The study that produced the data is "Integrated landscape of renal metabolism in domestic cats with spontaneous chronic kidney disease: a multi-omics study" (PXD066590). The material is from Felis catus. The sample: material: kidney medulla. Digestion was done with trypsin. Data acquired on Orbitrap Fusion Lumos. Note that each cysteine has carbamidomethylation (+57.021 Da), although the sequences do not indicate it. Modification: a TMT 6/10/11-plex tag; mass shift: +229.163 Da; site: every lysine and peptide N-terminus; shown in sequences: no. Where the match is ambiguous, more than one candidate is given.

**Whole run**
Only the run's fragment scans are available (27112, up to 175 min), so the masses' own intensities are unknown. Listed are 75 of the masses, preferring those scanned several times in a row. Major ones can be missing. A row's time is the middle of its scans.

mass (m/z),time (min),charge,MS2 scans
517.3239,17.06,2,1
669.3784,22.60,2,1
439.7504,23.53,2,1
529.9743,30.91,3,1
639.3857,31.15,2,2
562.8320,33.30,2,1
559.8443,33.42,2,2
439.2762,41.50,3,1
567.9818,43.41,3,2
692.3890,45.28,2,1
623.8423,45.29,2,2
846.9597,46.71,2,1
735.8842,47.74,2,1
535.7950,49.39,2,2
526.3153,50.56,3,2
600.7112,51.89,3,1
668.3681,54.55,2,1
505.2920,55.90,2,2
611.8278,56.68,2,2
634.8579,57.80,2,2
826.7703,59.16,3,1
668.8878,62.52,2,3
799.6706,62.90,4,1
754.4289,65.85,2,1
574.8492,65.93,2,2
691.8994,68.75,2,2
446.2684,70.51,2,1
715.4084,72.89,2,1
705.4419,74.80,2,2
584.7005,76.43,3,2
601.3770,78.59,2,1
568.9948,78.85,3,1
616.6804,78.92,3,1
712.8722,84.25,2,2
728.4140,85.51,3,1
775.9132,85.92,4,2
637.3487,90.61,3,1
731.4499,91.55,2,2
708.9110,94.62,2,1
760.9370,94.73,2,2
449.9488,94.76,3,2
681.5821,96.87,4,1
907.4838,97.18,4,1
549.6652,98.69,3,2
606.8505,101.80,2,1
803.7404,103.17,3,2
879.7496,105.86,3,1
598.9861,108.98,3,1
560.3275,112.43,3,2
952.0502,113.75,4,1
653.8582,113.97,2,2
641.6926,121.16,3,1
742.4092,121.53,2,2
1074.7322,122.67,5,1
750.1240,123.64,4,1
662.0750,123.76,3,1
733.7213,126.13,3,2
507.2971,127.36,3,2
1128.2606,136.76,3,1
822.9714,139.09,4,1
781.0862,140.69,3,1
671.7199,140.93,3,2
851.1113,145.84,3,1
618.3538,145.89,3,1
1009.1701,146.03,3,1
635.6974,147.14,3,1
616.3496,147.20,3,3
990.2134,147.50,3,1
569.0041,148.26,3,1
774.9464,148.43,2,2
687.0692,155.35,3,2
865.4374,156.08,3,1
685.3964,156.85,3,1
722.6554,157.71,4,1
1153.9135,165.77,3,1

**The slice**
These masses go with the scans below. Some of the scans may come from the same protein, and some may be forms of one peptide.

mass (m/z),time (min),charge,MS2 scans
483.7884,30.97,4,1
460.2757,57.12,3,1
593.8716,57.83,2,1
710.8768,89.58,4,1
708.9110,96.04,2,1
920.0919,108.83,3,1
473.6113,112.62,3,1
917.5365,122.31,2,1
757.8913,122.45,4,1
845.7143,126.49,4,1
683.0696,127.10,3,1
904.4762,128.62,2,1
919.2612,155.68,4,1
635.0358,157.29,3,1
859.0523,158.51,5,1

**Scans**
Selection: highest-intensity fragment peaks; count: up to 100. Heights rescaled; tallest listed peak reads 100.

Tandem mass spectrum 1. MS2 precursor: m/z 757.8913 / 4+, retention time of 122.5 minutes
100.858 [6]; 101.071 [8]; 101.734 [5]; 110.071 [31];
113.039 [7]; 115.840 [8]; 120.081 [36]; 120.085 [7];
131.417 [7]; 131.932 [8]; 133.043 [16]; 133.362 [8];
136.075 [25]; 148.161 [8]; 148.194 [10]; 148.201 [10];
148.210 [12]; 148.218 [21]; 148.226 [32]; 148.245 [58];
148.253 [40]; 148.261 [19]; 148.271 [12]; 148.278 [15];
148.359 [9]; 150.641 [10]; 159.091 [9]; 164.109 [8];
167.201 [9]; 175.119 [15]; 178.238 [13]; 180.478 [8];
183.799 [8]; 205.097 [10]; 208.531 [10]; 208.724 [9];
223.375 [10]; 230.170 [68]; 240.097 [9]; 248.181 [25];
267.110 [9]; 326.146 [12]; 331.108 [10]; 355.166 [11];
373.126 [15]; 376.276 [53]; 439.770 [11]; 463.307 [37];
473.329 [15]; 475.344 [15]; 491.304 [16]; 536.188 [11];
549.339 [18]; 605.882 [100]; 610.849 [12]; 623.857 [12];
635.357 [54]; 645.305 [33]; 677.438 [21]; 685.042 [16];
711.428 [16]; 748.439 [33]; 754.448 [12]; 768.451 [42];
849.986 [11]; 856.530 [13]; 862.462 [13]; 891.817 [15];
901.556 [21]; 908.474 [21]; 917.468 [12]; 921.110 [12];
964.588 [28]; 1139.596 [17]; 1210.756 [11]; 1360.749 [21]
Labelled peaks:
120.081,imm(F)
133.043,imm(C(cam))
136.075,imm(Y)
230.170,intact tag
326.146,internal PNN
376.276,y1
463.307,y2
549.339,b7^2
605.882,b8^2
635.357,y4
711.428,b10^2
748.439,y5
768.451,b11^2
849.986,b12^2
856.530,b4
908.474,y6
1210.756,b8
Possible peptides:
- KGPDGLALPNNYCDFCLGDSK (secure, 99%)

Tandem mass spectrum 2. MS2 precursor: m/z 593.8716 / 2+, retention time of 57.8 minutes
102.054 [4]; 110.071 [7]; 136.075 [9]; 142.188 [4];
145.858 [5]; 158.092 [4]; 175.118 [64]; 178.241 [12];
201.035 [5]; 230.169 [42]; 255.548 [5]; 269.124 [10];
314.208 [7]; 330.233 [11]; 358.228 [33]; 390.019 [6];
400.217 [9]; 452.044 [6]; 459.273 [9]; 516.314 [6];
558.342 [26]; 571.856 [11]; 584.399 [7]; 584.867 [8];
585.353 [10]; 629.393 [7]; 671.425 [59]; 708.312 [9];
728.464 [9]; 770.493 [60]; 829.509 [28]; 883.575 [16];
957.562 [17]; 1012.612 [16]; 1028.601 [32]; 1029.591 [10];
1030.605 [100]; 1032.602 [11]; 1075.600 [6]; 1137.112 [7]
Labelled peaks:
102.054,imm(E)
158.092,y1-17
175.118,y1
230.169,intact tag
314.208,internal TVL
330.233,a1
358.228,b1
400.217,y3-17
459.273,b2
516.314,y4
558.342,b3
584.867,prec-18^2
585.353,prec-17^2
629.393,y5
671.425,b4
728.464,y6
770.493,b5
829.509,y7
883.575,b6
1012.612,b7
Possible peptides:
- QTVLVLER (secure, 99%)

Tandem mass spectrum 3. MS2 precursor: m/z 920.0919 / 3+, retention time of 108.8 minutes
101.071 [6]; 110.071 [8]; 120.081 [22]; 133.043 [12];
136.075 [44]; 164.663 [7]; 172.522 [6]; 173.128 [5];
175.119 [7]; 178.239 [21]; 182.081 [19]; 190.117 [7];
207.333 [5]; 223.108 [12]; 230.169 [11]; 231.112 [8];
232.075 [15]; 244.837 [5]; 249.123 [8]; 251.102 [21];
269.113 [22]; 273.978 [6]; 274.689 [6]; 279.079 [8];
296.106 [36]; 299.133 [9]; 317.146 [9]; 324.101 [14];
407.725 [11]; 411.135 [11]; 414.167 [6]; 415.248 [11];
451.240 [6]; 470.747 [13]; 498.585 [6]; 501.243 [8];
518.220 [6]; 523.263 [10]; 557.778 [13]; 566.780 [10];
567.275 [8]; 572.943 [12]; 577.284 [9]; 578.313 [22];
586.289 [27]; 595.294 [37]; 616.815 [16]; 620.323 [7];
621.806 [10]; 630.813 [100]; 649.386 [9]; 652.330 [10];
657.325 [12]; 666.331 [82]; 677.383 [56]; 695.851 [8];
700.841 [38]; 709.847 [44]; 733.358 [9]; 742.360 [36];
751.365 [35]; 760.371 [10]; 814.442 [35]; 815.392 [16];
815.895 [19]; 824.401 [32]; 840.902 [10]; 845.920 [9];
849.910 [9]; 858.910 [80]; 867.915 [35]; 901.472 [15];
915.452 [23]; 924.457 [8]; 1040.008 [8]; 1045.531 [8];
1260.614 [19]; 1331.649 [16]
Labelled peaks:
101.071,imm(Q)
110.071,imm(H)
120.081,imm(F)
133.043,imm(C(cam))
136.075,imm(Y)
182.081,y1
230.169,intact tag
231.112,internal FT-18
232.075,internal AC
249.123,internal FT
251.102,y2-18
269.113,y2
296.106,internal CY-28
299.133,internal STQ-18
317.146,internal STQ
324.101,internal CY
407.725,b5^2
411.135,internal CYS
414.167,y3-18
415.248,b2
451.240,b6^2
470.747,b7-18^2
523.263,b8^2
557.778,b9-18^2
566.780,b9^2
578.313,b3
586.289,b10-18^2
595.294,b10^2
621.806,b11-18^2
630.813,b11^2
649.386,a4
657.325,b12-18^2
666.331,b12^2
677.383,b4
700.841,b13-18^2
709.847,b13^2
751.365,b14-18^2
760.371,b14^2
814.442,b5
815.392,b15-18^2
815.895,b15-18^2 M+1
824.401,b15^2
858.910,b16-18^2
867.915,b16^2
901.472,b6
915.452,b17-18^2
924.457,b17^2
1040.008,b19-17^2
1045.531,b8
1260.614,b11
1331.649,b12
Possible peptides:
- GQYVHSGSSGAASTQSLFTACYSY (secure, 99%)

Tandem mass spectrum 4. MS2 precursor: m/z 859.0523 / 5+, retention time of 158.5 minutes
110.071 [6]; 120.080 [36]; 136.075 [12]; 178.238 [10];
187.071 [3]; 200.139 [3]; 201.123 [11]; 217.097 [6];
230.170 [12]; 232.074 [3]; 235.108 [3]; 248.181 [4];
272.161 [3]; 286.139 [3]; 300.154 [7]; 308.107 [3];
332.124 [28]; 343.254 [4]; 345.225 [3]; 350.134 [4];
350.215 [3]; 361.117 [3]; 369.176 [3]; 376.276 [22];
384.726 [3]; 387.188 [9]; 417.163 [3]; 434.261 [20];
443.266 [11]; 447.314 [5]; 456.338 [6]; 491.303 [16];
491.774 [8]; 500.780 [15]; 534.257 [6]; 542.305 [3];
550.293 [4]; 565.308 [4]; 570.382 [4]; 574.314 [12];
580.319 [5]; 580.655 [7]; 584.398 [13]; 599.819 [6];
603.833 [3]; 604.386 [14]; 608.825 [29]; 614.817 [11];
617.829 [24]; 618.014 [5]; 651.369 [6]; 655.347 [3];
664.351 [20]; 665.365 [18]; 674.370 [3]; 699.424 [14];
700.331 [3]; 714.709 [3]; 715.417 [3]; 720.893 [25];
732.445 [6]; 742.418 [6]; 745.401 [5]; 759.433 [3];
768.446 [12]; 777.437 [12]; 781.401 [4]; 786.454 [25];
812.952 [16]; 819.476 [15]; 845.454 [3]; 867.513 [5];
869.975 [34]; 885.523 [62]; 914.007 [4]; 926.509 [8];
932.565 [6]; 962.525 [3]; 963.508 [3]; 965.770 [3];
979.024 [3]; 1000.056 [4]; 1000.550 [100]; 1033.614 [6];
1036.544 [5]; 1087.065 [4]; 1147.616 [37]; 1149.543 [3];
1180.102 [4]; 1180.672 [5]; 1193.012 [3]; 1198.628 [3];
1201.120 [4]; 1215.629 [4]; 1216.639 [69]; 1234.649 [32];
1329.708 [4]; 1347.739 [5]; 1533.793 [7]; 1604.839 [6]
Labelled peaks:
110.071,imm(H)
120.080,imm(F)
136.075,imm(Y)
230.170,intact tag
361.117,internal CAE
376.276,y1
491.303,y2
542.305,b13^3
550.293,b8^2
580.319,b14^3
580.655,b14^3 M+1
604.386,y3
614.817,b9^2
618.014,b15^3
655.347,b10-18^2
664.351,b10^2
715.417,y4-17
720.893,b11^2
732.445,y4
759.433,y11-18^2
777.437,b12^2
812.952,b13^2
819.476,y5
869.975,b14^2
926.509,b15^2
932.565,y6
962.525,b7
1000.056,b16^2
1033.614,y7
1180.102,b19^2
1180.672,y8
1215.629,b20^2
Possible peptides:
- VGLPNHDHEVLLANIFCAEAYYQNLFTLSQLDK (secure, 99%)

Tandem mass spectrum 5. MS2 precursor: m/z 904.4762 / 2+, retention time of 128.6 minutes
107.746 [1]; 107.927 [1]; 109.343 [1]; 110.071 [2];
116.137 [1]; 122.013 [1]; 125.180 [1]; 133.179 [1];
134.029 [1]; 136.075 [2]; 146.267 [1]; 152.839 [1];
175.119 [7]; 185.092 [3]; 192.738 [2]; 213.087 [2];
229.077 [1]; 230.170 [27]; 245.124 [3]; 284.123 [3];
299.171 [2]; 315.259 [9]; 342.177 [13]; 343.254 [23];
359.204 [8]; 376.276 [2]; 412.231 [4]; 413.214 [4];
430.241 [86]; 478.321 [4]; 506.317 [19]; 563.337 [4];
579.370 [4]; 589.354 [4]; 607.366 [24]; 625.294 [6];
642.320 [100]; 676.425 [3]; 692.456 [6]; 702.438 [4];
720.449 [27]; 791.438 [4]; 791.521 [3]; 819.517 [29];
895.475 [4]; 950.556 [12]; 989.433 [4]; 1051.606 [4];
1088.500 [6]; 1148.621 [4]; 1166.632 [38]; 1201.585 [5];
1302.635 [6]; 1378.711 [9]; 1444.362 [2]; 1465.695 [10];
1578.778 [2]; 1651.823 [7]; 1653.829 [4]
Labelled peaks:
136.075,imm(Y)
175.119,y1
185.092,internal PS
213.087,internal DP
230.170,intact tag
245.124,y2-17
284.123,internal PDA
315.259,a1
342.177,y3-17
343.254,b1
359.204,y3
412.231,y4-18
413.214,y4-17
430.241,y4
478.321,a2
506.317,b2
579.370,a3
589.354,b3-18
607.366,b3
625.294,y6-17
642.320,y6
692.456,a4
702.438,b4-18
720.449,b4
791.521,a5
819.517,b5
895.475,prec-18^2
950.556,b6
989.433,y9
1051.606,b7
1088.500,y10
1148.621,b8-18
1166.632,b8
1201.585,y11
1302.635,y12
1378.711,b10
1465.695,y13
Possible peptides:
- LYTLVMTDPDAPSR (secure, 99%)

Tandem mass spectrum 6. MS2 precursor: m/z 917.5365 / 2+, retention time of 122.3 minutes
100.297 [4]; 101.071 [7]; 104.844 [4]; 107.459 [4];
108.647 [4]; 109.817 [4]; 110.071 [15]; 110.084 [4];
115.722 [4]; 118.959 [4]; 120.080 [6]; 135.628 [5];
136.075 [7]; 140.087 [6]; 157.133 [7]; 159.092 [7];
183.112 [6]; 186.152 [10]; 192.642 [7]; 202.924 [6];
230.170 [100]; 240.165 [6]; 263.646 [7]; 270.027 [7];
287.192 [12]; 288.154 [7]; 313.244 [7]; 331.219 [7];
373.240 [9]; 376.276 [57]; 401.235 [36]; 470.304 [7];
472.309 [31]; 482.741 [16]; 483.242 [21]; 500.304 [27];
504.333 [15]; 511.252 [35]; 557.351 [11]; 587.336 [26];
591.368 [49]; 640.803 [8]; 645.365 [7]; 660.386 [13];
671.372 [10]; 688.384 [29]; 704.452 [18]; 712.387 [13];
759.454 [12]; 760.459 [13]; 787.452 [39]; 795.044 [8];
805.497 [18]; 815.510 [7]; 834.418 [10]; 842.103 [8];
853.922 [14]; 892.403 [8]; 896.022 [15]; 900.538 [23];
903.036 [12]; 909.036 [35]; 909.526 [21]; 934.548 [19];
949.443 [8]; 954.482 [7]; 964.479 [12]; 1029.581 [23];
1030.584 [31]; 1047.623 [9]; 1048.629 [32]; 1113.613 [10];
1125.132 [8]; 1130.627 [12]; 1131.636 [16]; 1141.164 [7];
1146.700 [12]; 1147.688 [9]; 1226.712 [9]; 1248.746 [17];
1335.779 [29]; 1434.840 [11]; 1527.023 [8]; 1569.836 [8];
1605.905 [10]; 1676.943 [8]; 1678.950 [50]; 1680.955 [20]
Labelled peaks:
101.071,imm(Q)
230.170,intact tag
287.192,b1
288.154,internal VST
373.240,a2
376.276,y1
401.235,b2
472.309,a3
500.304,b3
504.333,y2
587.336,b4
591.368,y3
660.386,a5
688.384,b5
704.452,y4
759.454,a6
787.452,b6
805.497,y5
900.538,b7
934.548,y6
1029.581,b8
1047.623,y7
1130.627,b9
1131.636,b9 M+1
1146.700,y8
Possible peptides:
- GNVSTVIETISQK (secure, 99%)

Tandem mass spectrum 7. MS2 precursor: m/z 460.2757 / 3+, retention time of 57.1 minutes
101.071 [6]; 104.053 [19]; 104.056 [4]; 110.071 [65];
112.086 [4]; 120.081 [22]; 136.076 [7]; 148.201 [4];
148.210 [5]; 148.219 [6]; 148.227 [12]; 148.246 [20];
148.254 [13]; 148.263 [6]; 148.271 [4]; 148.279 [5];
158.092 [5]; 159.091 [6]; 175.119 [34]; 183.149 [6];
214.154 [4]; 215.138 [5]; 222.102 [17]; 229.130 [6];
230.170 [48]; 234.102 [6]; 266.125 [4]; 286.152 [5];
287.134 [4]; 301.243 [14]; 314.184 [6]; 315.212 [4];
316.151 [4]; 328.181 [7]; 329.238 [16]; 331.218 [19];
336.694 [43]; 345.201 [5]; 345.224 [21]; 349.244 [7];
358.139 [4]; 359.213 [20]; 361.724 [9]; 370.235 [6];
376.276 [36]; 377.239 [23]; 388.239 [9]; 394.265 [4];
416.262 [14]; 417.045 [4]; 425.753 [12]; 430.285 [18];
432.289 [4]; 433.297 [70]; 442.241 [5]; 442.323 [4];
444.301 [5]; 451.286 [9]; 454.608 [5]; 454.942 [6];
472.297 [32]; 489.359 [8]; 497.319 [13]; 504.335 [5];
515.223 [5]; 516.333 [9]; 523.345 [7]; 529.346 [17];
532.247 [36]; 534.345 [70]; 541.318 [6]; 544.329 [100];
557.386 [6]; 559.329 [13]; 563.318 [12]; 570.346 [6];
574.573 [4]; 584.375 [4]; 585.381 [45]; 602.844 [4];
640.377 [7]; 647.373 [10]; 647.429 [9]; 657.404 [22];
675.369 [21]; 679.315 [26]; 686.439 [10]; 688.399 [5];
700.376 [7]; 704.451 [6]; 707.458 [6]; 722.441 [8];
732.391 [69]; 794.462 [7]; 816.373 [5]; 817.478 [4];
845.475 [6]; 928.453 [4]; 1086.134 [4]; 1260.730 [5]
Labelled peaks:
104.053,imm(M)
230.170,intact tag
315.212,y4-18^2
331.218,b1
376.276,y1
430.285,b2
433.297,y2
516.333,a3
534.345,y3
544.329,b3
647.373,a4
647.429,y4
675.369,b4
686.439,y5-18
704.451,y5
732.391,b5
817.478,y6-18
845.475,b6
Possible peptides:
- TVNMGLTGK (secure, 99%)
Probable co-eluting peptide: ELLHQIIQR, 3+, precursor 460.28. Ions: y1 175.119, y3 416.262, b2 472.297, y4 529.346, b3 585.381, y5 657.404, b4 722.441, y6 794.462

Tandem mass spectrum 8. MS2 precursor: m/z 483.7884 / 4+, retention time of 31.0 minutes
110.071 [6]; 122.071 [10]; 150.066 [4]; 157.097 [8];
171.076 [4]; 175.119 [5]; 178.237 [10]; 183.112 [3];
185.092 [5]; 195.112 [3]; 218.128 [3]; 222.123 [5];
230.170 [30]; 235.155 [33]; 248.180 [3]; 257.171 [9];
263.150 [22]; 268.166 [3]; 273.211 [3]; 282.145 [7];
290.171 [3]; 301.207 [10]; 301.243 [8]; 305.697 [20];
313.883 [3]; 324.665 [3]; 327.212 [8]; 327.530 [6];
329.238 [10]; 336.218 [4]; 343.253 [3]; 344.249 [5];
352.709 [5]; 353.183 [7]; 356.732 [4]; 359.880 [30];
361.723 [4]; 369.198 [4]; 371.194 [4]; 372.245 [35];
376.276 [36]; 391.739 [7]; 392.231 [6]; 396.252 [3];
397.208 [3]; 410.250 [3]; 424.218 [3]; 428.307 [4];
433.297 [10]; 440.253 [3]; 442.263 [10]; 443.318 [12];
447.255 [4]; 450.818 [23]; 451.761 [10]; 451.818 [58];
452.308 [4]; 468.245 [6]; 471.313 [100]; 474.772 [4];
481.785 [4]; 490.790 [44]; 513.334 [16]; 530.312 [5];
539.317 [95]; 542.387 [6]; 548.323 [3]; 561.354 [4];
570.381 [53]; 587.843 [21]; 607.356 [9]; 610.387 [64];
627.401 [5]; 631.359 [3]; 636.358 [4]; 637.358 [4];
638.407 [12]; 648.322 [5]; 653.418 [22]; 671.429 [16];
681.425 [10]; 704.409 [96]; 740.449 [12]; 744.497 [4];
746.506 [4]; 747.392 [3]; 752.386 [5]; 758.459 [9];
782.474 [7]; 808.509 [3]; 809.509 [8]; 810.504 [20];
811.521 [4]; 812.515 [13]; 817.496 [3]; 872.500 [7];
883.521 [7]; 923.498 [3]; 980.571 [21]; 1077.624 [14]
Labelled peaks:
110.071,imm(H)
157.097,internal SP-28
185.092,internal SP
195.112,internal PP
230.170,intact tag
257.171,y2^2
273.211,a1
282.145,internal SPP
301.207,b1
305.697,y3^2
327.530,y7^3
344.249,a2
359.880,y8^3
371.194,internal PTTA
372.245,b2
376.276,y1
391.739,y5^2
392.231,y9^3
397.208,internal PPTT
442.263,y6^2
443.318,a3
468.245,internal PPTTA
471.313,b3
481.785,y7-18^2
490.790,y7^2
513.334,y2
530.312,y8-18^2
539.317,y8^2
542.387,a4
570.381,b4
587.843,y9^2
610.387,y3
631.359,y10^2
653.418,b5-18
671.429,b5
681.425,y4
740.449,b6-18
758.459,b6
782.474,y5
883.521,y6
980.571,y7
1077.624,y8
Possible peptides:
- AAVVTSPPPTTAPHK (secure, 99%)

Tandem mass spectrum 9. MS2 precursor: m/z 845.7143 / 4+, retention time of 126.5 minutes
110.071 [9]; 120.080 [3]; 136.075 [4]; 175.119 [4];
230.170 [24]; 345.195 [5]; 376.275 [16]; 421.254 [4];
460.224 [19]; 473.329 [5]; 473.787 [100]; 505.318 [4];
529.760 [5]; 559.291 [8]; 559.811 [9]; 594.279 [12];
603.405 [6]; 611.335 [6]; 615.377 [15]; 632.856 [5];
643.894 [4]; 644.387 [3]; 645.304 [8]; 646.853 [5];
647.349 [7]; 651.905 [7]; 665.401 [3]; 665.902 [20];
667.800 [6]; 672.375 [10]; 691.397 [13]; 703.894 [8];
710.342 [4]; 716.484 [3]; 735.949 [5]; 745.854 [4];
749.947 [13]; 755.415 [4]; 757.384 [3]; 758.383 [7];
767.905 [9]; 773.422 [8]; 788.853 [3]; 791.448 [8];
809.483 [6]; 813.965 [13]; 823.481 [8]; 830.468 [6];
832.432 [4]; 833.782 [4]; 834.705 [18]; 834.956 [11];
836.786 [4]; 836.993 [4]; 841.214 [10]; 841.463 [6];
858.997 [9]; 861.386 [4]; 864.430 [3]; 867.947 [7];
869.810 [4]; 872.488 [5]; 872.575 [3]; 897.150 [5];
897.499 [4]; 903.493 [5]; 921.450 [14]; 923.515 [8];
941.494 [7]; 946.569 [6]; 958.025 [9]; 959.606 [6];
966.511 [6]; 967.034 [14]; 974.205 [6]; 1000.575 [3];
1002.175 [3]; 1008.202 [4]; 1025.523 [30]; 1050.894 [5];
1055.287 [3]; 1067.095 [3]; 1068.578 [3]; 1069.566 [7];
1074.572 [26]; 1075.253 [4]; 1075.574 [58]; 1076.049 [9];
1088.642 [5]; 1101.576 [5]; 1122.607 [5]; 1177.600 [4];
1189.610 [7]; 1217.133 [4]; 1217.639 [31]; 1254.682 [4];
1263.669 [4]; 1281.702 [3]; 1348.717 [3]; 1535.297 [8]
Labelled peaks:
120.080,imm(F)
230.170,intact tag
345.195,b1
376.275,y1
460.224,b2
473.787,y5^2
505.318,y2
559.291,b3
559.811,y7^2
615.377,b7^2
665.902,b8^2
672.375,b4
691.397,y3
749.947,b10^2
755.415,b5-18
767.905,y11^2
773.422,b5
823.481,b11^2
830.468,y4-17
832.432,y12^2
836.786,y18^3
841.214,prec-18^4
841.463,prec-17^4
858.997,b12^2
867.947,y13^2
869.810,y19^3
872.488,b6
897.150,b21^3
903.493,y20^3
923.515,b13^2
946.569,y5
958.025,b14-18^2
967.034,b14^2
974.205,y22^3
1025.523,y16^2
1067.095,b16^2
1076.049,y17^2
1122.607,b17-18^2
1217.639,b19^2
1254.682,y18^2
Possible peptides:
- DDVITVKTPAFAESVTEGDVRWEK (secure, 99%)

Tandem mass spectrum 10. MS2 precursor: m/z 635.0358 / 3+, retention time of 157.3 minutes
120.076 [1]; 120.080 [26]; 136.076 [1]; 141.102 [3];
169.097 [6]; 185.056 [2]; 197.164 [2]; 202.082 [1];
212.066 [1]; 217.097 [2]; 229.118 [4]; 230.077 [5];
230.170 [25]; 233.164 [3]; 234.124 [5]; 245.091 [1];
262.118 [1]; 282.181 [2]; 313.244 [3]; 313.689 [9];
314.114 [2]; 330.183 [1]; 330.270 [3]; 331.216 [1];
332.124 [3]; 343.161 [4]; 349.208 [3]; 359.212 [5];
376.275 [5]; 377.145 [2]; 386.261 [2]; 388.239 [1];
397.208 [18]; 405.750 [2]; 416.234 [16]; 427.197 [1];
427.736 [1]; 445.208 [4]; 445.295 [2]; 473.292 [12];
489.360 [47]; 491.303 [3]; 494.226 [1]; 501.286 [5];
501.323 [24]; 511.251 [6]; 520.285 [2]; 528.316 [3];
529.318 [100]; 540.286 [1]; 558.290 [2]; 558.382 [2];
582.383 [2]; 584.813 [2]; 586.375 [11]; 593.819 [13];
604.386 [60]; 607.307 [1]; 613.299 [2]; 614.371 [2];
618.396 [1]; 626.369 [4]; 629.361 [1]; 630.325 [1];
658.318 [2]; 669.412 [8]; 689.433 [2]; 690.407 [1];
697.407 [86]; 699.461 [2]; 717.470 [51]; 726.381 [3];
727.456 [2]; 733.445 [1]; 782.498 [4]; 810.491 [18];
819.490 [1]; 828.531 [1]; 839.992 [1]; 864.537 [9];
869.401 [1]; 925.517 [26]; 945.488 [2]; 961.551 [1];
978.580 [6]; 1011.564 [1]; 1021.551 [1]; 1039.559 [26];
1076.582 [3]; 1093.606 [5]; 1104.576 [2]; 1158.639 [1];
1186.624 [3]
Labelled peaks: nothing assigned
Possible peptides: unidentified

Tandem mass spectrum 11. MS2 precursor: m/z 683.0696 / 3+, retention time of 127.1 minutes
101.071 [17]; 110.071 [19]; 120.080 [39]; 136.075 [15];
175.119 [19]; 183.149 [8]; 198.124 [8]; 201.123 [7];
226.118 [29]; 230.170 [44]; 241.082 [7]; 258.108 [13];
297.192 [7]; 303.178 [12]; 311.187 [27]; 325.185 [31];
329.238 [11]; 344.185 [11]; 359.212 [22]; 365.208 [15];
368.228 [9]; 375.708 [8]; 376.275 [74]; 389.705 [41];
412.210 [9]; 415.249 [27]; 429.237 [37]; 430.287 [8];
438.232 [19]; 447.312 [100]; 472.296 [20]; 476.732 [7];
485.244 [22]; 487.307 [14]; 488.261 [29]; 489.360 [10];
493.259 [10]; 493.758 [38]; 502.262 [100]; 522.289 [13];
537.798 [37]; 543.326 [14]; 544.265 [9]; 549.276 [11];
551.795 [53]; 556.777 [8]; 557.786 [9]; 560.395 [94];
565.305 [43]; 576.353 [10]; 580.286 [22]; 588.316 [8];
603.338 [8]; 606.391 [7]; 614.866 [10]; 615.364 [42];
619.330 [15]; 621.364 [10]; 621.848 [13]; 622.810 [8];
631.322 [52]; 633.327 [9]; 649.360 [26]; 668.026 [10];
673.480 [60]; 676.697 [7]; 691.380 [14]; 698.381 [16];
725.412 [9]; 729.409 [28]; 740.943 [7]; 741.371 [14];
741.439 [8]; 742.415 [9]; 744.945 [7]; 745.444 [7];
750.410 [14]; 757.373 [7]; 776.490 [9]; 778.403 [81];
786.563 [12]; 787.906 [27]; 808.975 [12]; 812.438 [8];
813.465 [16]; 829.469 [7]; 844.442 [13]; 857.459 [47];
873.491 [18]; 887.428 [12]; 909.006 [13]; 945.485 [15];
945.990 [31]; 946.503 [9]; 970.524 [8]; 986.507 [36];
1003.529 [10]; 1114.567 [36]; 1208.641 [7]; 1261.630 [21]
Labelled peaks:
101.071,imm(Q)
120.080,imm(F)
230.170,intact tag
329.238,b1
376.275,y1
430.287,b2
447.312,y2
487.307,b3
560.395,y3
615.364,b4
673.480,y4
729.409,b5
786.563,y5
829.469,a6
857.459,b6
986.507,b7
1114.567,b8
1261.630,b9
Possible peptides:
- VTGQNQEQFLLLAK (secure, 99%)

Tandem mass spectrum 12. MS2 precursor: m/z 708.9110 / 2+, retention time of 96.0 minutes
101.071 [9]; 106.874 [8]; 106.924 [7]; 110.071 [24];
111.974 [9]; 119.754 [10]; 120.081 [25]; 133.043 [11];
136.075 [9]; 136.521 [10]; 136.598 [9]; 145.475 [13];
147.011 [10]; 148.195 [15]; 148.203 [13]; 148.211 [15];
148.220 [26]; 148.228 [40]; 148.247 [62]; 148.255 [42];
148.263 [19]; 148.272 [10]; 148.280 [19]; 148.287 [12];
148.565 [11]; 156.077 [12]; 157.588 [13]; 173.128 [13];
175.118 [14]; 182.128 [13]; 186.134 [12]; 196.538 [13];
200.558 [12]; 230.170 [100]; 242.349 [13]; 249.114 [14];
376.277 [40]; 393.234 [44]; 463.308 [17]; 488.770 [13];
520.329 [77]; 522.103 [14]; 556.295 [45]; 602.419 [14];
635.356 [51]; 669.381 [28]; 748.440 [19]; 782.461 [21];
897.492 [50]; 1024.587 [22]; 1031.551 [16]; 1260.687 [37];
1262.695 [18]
Labelled peaks:
136.075,imm(Y)
230.170,intact tag
376.277,y1
393.234,b1
463.308,y2
520.329,y3
556.295,b2
635.356,y4
669.381,b3
748.440,y5
782.461,b4
897.492,b5
1024.587,y7
Possible peptides:
- YYILN[+0.9840]GSK (secure, 99%)

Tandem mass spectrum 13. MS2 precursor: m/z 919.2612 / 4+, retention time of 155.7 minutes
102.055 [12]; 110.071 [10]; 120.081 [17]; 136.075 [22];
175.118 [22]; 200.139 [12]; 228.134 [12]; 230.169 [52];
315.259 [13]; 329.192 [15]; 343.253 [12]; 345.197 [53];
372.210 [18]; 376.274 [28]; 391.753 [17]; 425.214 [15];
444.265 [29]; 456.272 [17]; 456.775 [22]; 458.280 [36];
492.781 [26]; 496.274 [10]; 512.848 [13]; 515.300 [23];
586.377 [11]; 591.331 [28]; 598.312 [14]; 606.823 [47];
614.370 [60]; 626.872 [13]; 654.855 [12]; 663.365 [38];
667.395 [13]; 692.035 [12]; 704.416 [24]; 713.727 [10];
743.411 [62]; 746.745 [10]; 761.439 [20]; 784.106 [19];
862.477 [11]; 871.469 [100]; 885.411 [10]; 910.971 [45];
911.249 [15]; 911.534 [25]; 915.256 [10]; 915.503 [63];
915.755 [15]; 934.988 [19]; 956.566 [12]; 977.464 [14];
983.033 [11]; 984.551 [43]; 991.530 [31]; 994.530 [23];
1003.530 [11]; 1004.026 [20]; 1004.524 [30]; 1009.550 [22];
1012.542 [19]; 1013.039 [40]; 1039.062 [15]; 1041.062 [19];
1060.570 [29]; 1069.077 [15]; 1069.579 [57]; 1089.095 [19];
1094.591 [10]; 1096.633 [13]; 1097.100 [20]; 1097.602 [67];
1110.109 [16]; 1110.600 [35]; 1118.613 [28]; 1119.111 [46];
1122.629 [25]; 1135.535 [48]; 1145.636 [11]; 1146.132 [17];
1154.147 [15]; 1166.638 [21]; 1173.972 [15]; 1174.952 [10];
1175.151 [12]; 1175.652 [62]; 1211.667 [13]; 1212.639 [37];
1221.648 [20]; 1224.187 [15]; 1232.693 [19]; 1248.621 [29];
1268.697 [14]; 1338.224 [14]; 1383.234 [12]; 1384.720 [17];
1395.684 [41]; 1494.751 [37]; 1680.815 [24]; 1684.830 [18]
Labelled peaks:
102.055,imm(E)
175.118,y1
230.169,intact tag
315.259,a1
329.192,y3
343.253,b1
391.753,y7^2
456.272,y8^2
458.280,b2
515.300,b3
586.377,a4
614.370,b4
626.872,y11^2
743.411,b5
871.469,b6
911.534,y8
984.551,b7
1003.530,y18-18^2
1004.026,y18-17^2
1004.524,y18-17^2 M+1
1012.542,y18^2
1013.039,y18^2 M+1
1060.570,y19-17^2
1069.077,y19^2
1097.100,b18-17^2
1110.109,y20-17^2
1118.613,y20^2
1119.111,y20^2 M+1
1122.629,y10-17
1166.638,y21-17^2
1175.151,y21^2
1212.639,b9
Possible peptides:
- IDGVEQLNNILVIGMTNRPDLIDEALLRPGR (secure, 99%)

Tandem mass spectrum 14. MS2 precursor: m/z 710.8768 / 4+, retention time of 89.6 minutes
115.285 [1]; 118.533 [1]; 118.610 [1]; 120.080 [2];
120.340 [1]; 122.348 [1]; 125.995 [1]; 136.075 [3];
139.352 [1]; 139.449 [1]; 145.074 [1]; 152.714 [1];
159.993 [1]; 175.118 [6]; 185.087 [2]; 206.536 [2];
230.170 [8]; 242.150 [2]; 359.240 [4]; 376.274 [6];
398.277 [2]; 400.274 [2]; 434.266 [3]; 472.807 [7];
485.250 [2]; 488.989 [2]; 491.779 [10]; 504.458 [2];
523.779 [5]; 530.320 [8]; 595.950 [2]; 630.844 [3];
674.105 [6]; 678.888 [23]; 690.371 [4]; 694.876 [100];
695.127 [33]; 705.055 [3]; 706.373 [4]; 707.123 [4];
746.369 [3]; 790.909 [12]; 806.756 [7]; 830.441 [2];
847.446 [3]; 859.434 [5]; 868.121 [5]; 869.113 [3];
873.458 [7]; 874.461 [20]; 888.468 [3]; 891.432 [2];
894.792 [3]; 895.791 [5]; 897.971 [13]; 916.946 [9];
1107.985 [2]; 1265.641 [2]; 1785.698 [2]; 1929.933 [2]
Labelled peaks:
136.075,imm(Y)
175.118,y1
230.170,intact tag
359.240,y3
400.274,b2
472.807,y6^2
523.779,b7^2
530.320,y7^2
630.844,b9^2
694.876,prec-64^4
695.127,prec-64^4 M+1
706.373,prec-18^4
790.909,y11^2
847.446,y12^2
891.432,b13^2
897.971,y13^2
Possible peptides:
- LGLM[+15.9949]RDDTIYENDDVKEAIR (probable, 90%)

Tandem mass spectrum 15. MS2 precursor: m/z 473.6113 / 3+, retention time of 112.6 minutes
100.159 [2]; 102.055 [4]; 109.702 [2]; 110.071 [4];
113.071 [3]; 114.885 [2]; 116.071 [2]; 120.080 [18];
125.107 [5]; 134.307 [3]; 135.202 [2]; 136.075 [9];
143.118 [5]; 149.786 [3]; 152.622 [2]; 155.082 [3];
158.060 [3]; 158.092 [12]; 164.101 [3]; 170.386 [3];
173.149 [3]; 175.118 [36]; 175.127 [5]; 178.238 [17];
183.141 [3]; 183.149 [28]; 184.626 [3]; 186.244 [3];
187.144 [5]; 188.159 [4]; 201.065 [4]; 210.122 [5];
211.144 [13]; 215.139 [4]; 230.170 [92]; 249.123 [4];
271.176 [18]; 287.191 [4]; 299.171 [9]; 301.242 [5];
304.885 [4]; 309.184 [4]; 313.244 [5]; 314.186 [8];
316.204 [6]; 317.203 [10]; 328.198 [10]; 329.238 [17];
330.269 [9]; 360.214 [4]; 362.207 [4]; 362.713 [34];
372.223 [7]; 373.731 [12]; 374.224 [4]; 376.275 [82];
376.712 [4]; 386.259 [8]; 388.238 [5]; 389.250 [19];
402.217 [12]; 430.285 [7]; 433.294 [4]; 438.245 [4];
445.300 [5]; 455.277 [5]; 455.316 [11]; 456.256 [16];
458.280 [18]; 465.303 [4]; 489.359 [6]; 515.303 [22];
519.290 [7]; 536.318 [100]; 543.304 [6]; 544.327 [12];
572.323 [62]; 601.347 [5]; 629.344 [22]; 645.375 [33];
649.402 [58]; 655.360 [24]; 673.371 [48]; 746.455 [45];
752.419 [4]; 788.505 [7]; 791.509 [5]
Labelled peaks:
102.055,imm(E)
120.080,imm(F)
158.092,y1-17
175.118,y1
183.149,internal PL-28
187.144,internal TL-28
211.144,internal PL
215.139,internal TL
230.170,intact tag
249.123,internal FT
271.176,y2-17
301.242,a1
329.238,b1
362.207,internal LFT
372.223,y3-17
373.731,y6^2
389.250,y3
430.285,a2
458.280,b2
515.303,b3
519.290,y4-17
536.318,y4
544.327,a4
572.323,b4
645.375,a5
649.402,y5
655.360,b5-18
673.371,b5
746.455,y6
752.419,b6-18
Possible peptides:
- VEGGTPLFTLR (secure, 99%)

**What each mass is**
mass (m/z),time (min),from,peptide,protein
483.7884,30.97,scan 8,AAVVTSPPPTTAPHK,ADD1
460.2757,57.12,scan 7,TVNMGLTGK,ACAD9
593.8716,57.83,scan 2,QTVLVLER,TKFC
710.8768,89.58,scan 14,LGLM[+15.9949]RDDTIYENDDVKEAIR,UQCRB
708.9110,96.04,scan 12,YYILN[+0.9840]GSK,ACAD9
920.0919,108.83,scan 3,GQYVHSGSSGAASTQSLFTACYSY,ALDOB
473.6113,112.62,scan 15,VEGGTPLFTLR,DLST
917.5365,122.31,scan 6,GNVSTVIETISQK,ACAD9
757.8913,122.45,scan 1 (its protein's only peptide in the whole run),KGPDGLALPNNYCDFCLGDSK,DPF2 (rests on one peptide)
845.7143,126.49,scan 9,DDVITVKTPAFAESVTEGDVRWEK,DLST
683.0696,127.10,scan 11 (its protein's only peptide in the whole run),VTGQNQEQFLLLAK,COPS7A (rests on one peptide)
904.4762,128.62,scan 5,LYTLVMTDPDAPSR,PEBP1
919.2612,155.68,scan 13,IDGVEQLNNILVIGMTNRPDLIDEALLRPGR,NSF
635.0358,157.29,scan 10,not assigned,-
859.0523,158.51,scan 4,VGLPNHDHEVLLANIFCAEAYYQNLFTLSQLDK,ACAD9

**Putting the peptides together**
- Scans 4, 6, 7 and 12: 4 peptides of Acyl-CoA dehydrogenase family member 9 (ACAD9, A0ABI7WV79). These scans cover residues 204-211, 458-470, 478-486 and 556-588 of its 621 residues.
- Scans 9 and 15: 2 peptides of Dihydrolipoyllysine-residue succinyltransferase component of 2-oxoglutarate dehydrogenase complex, mitochondrial (DLST, A0ABI8ACZ6). These scans cover residues 73-96 and 139-149 of its 459 residues.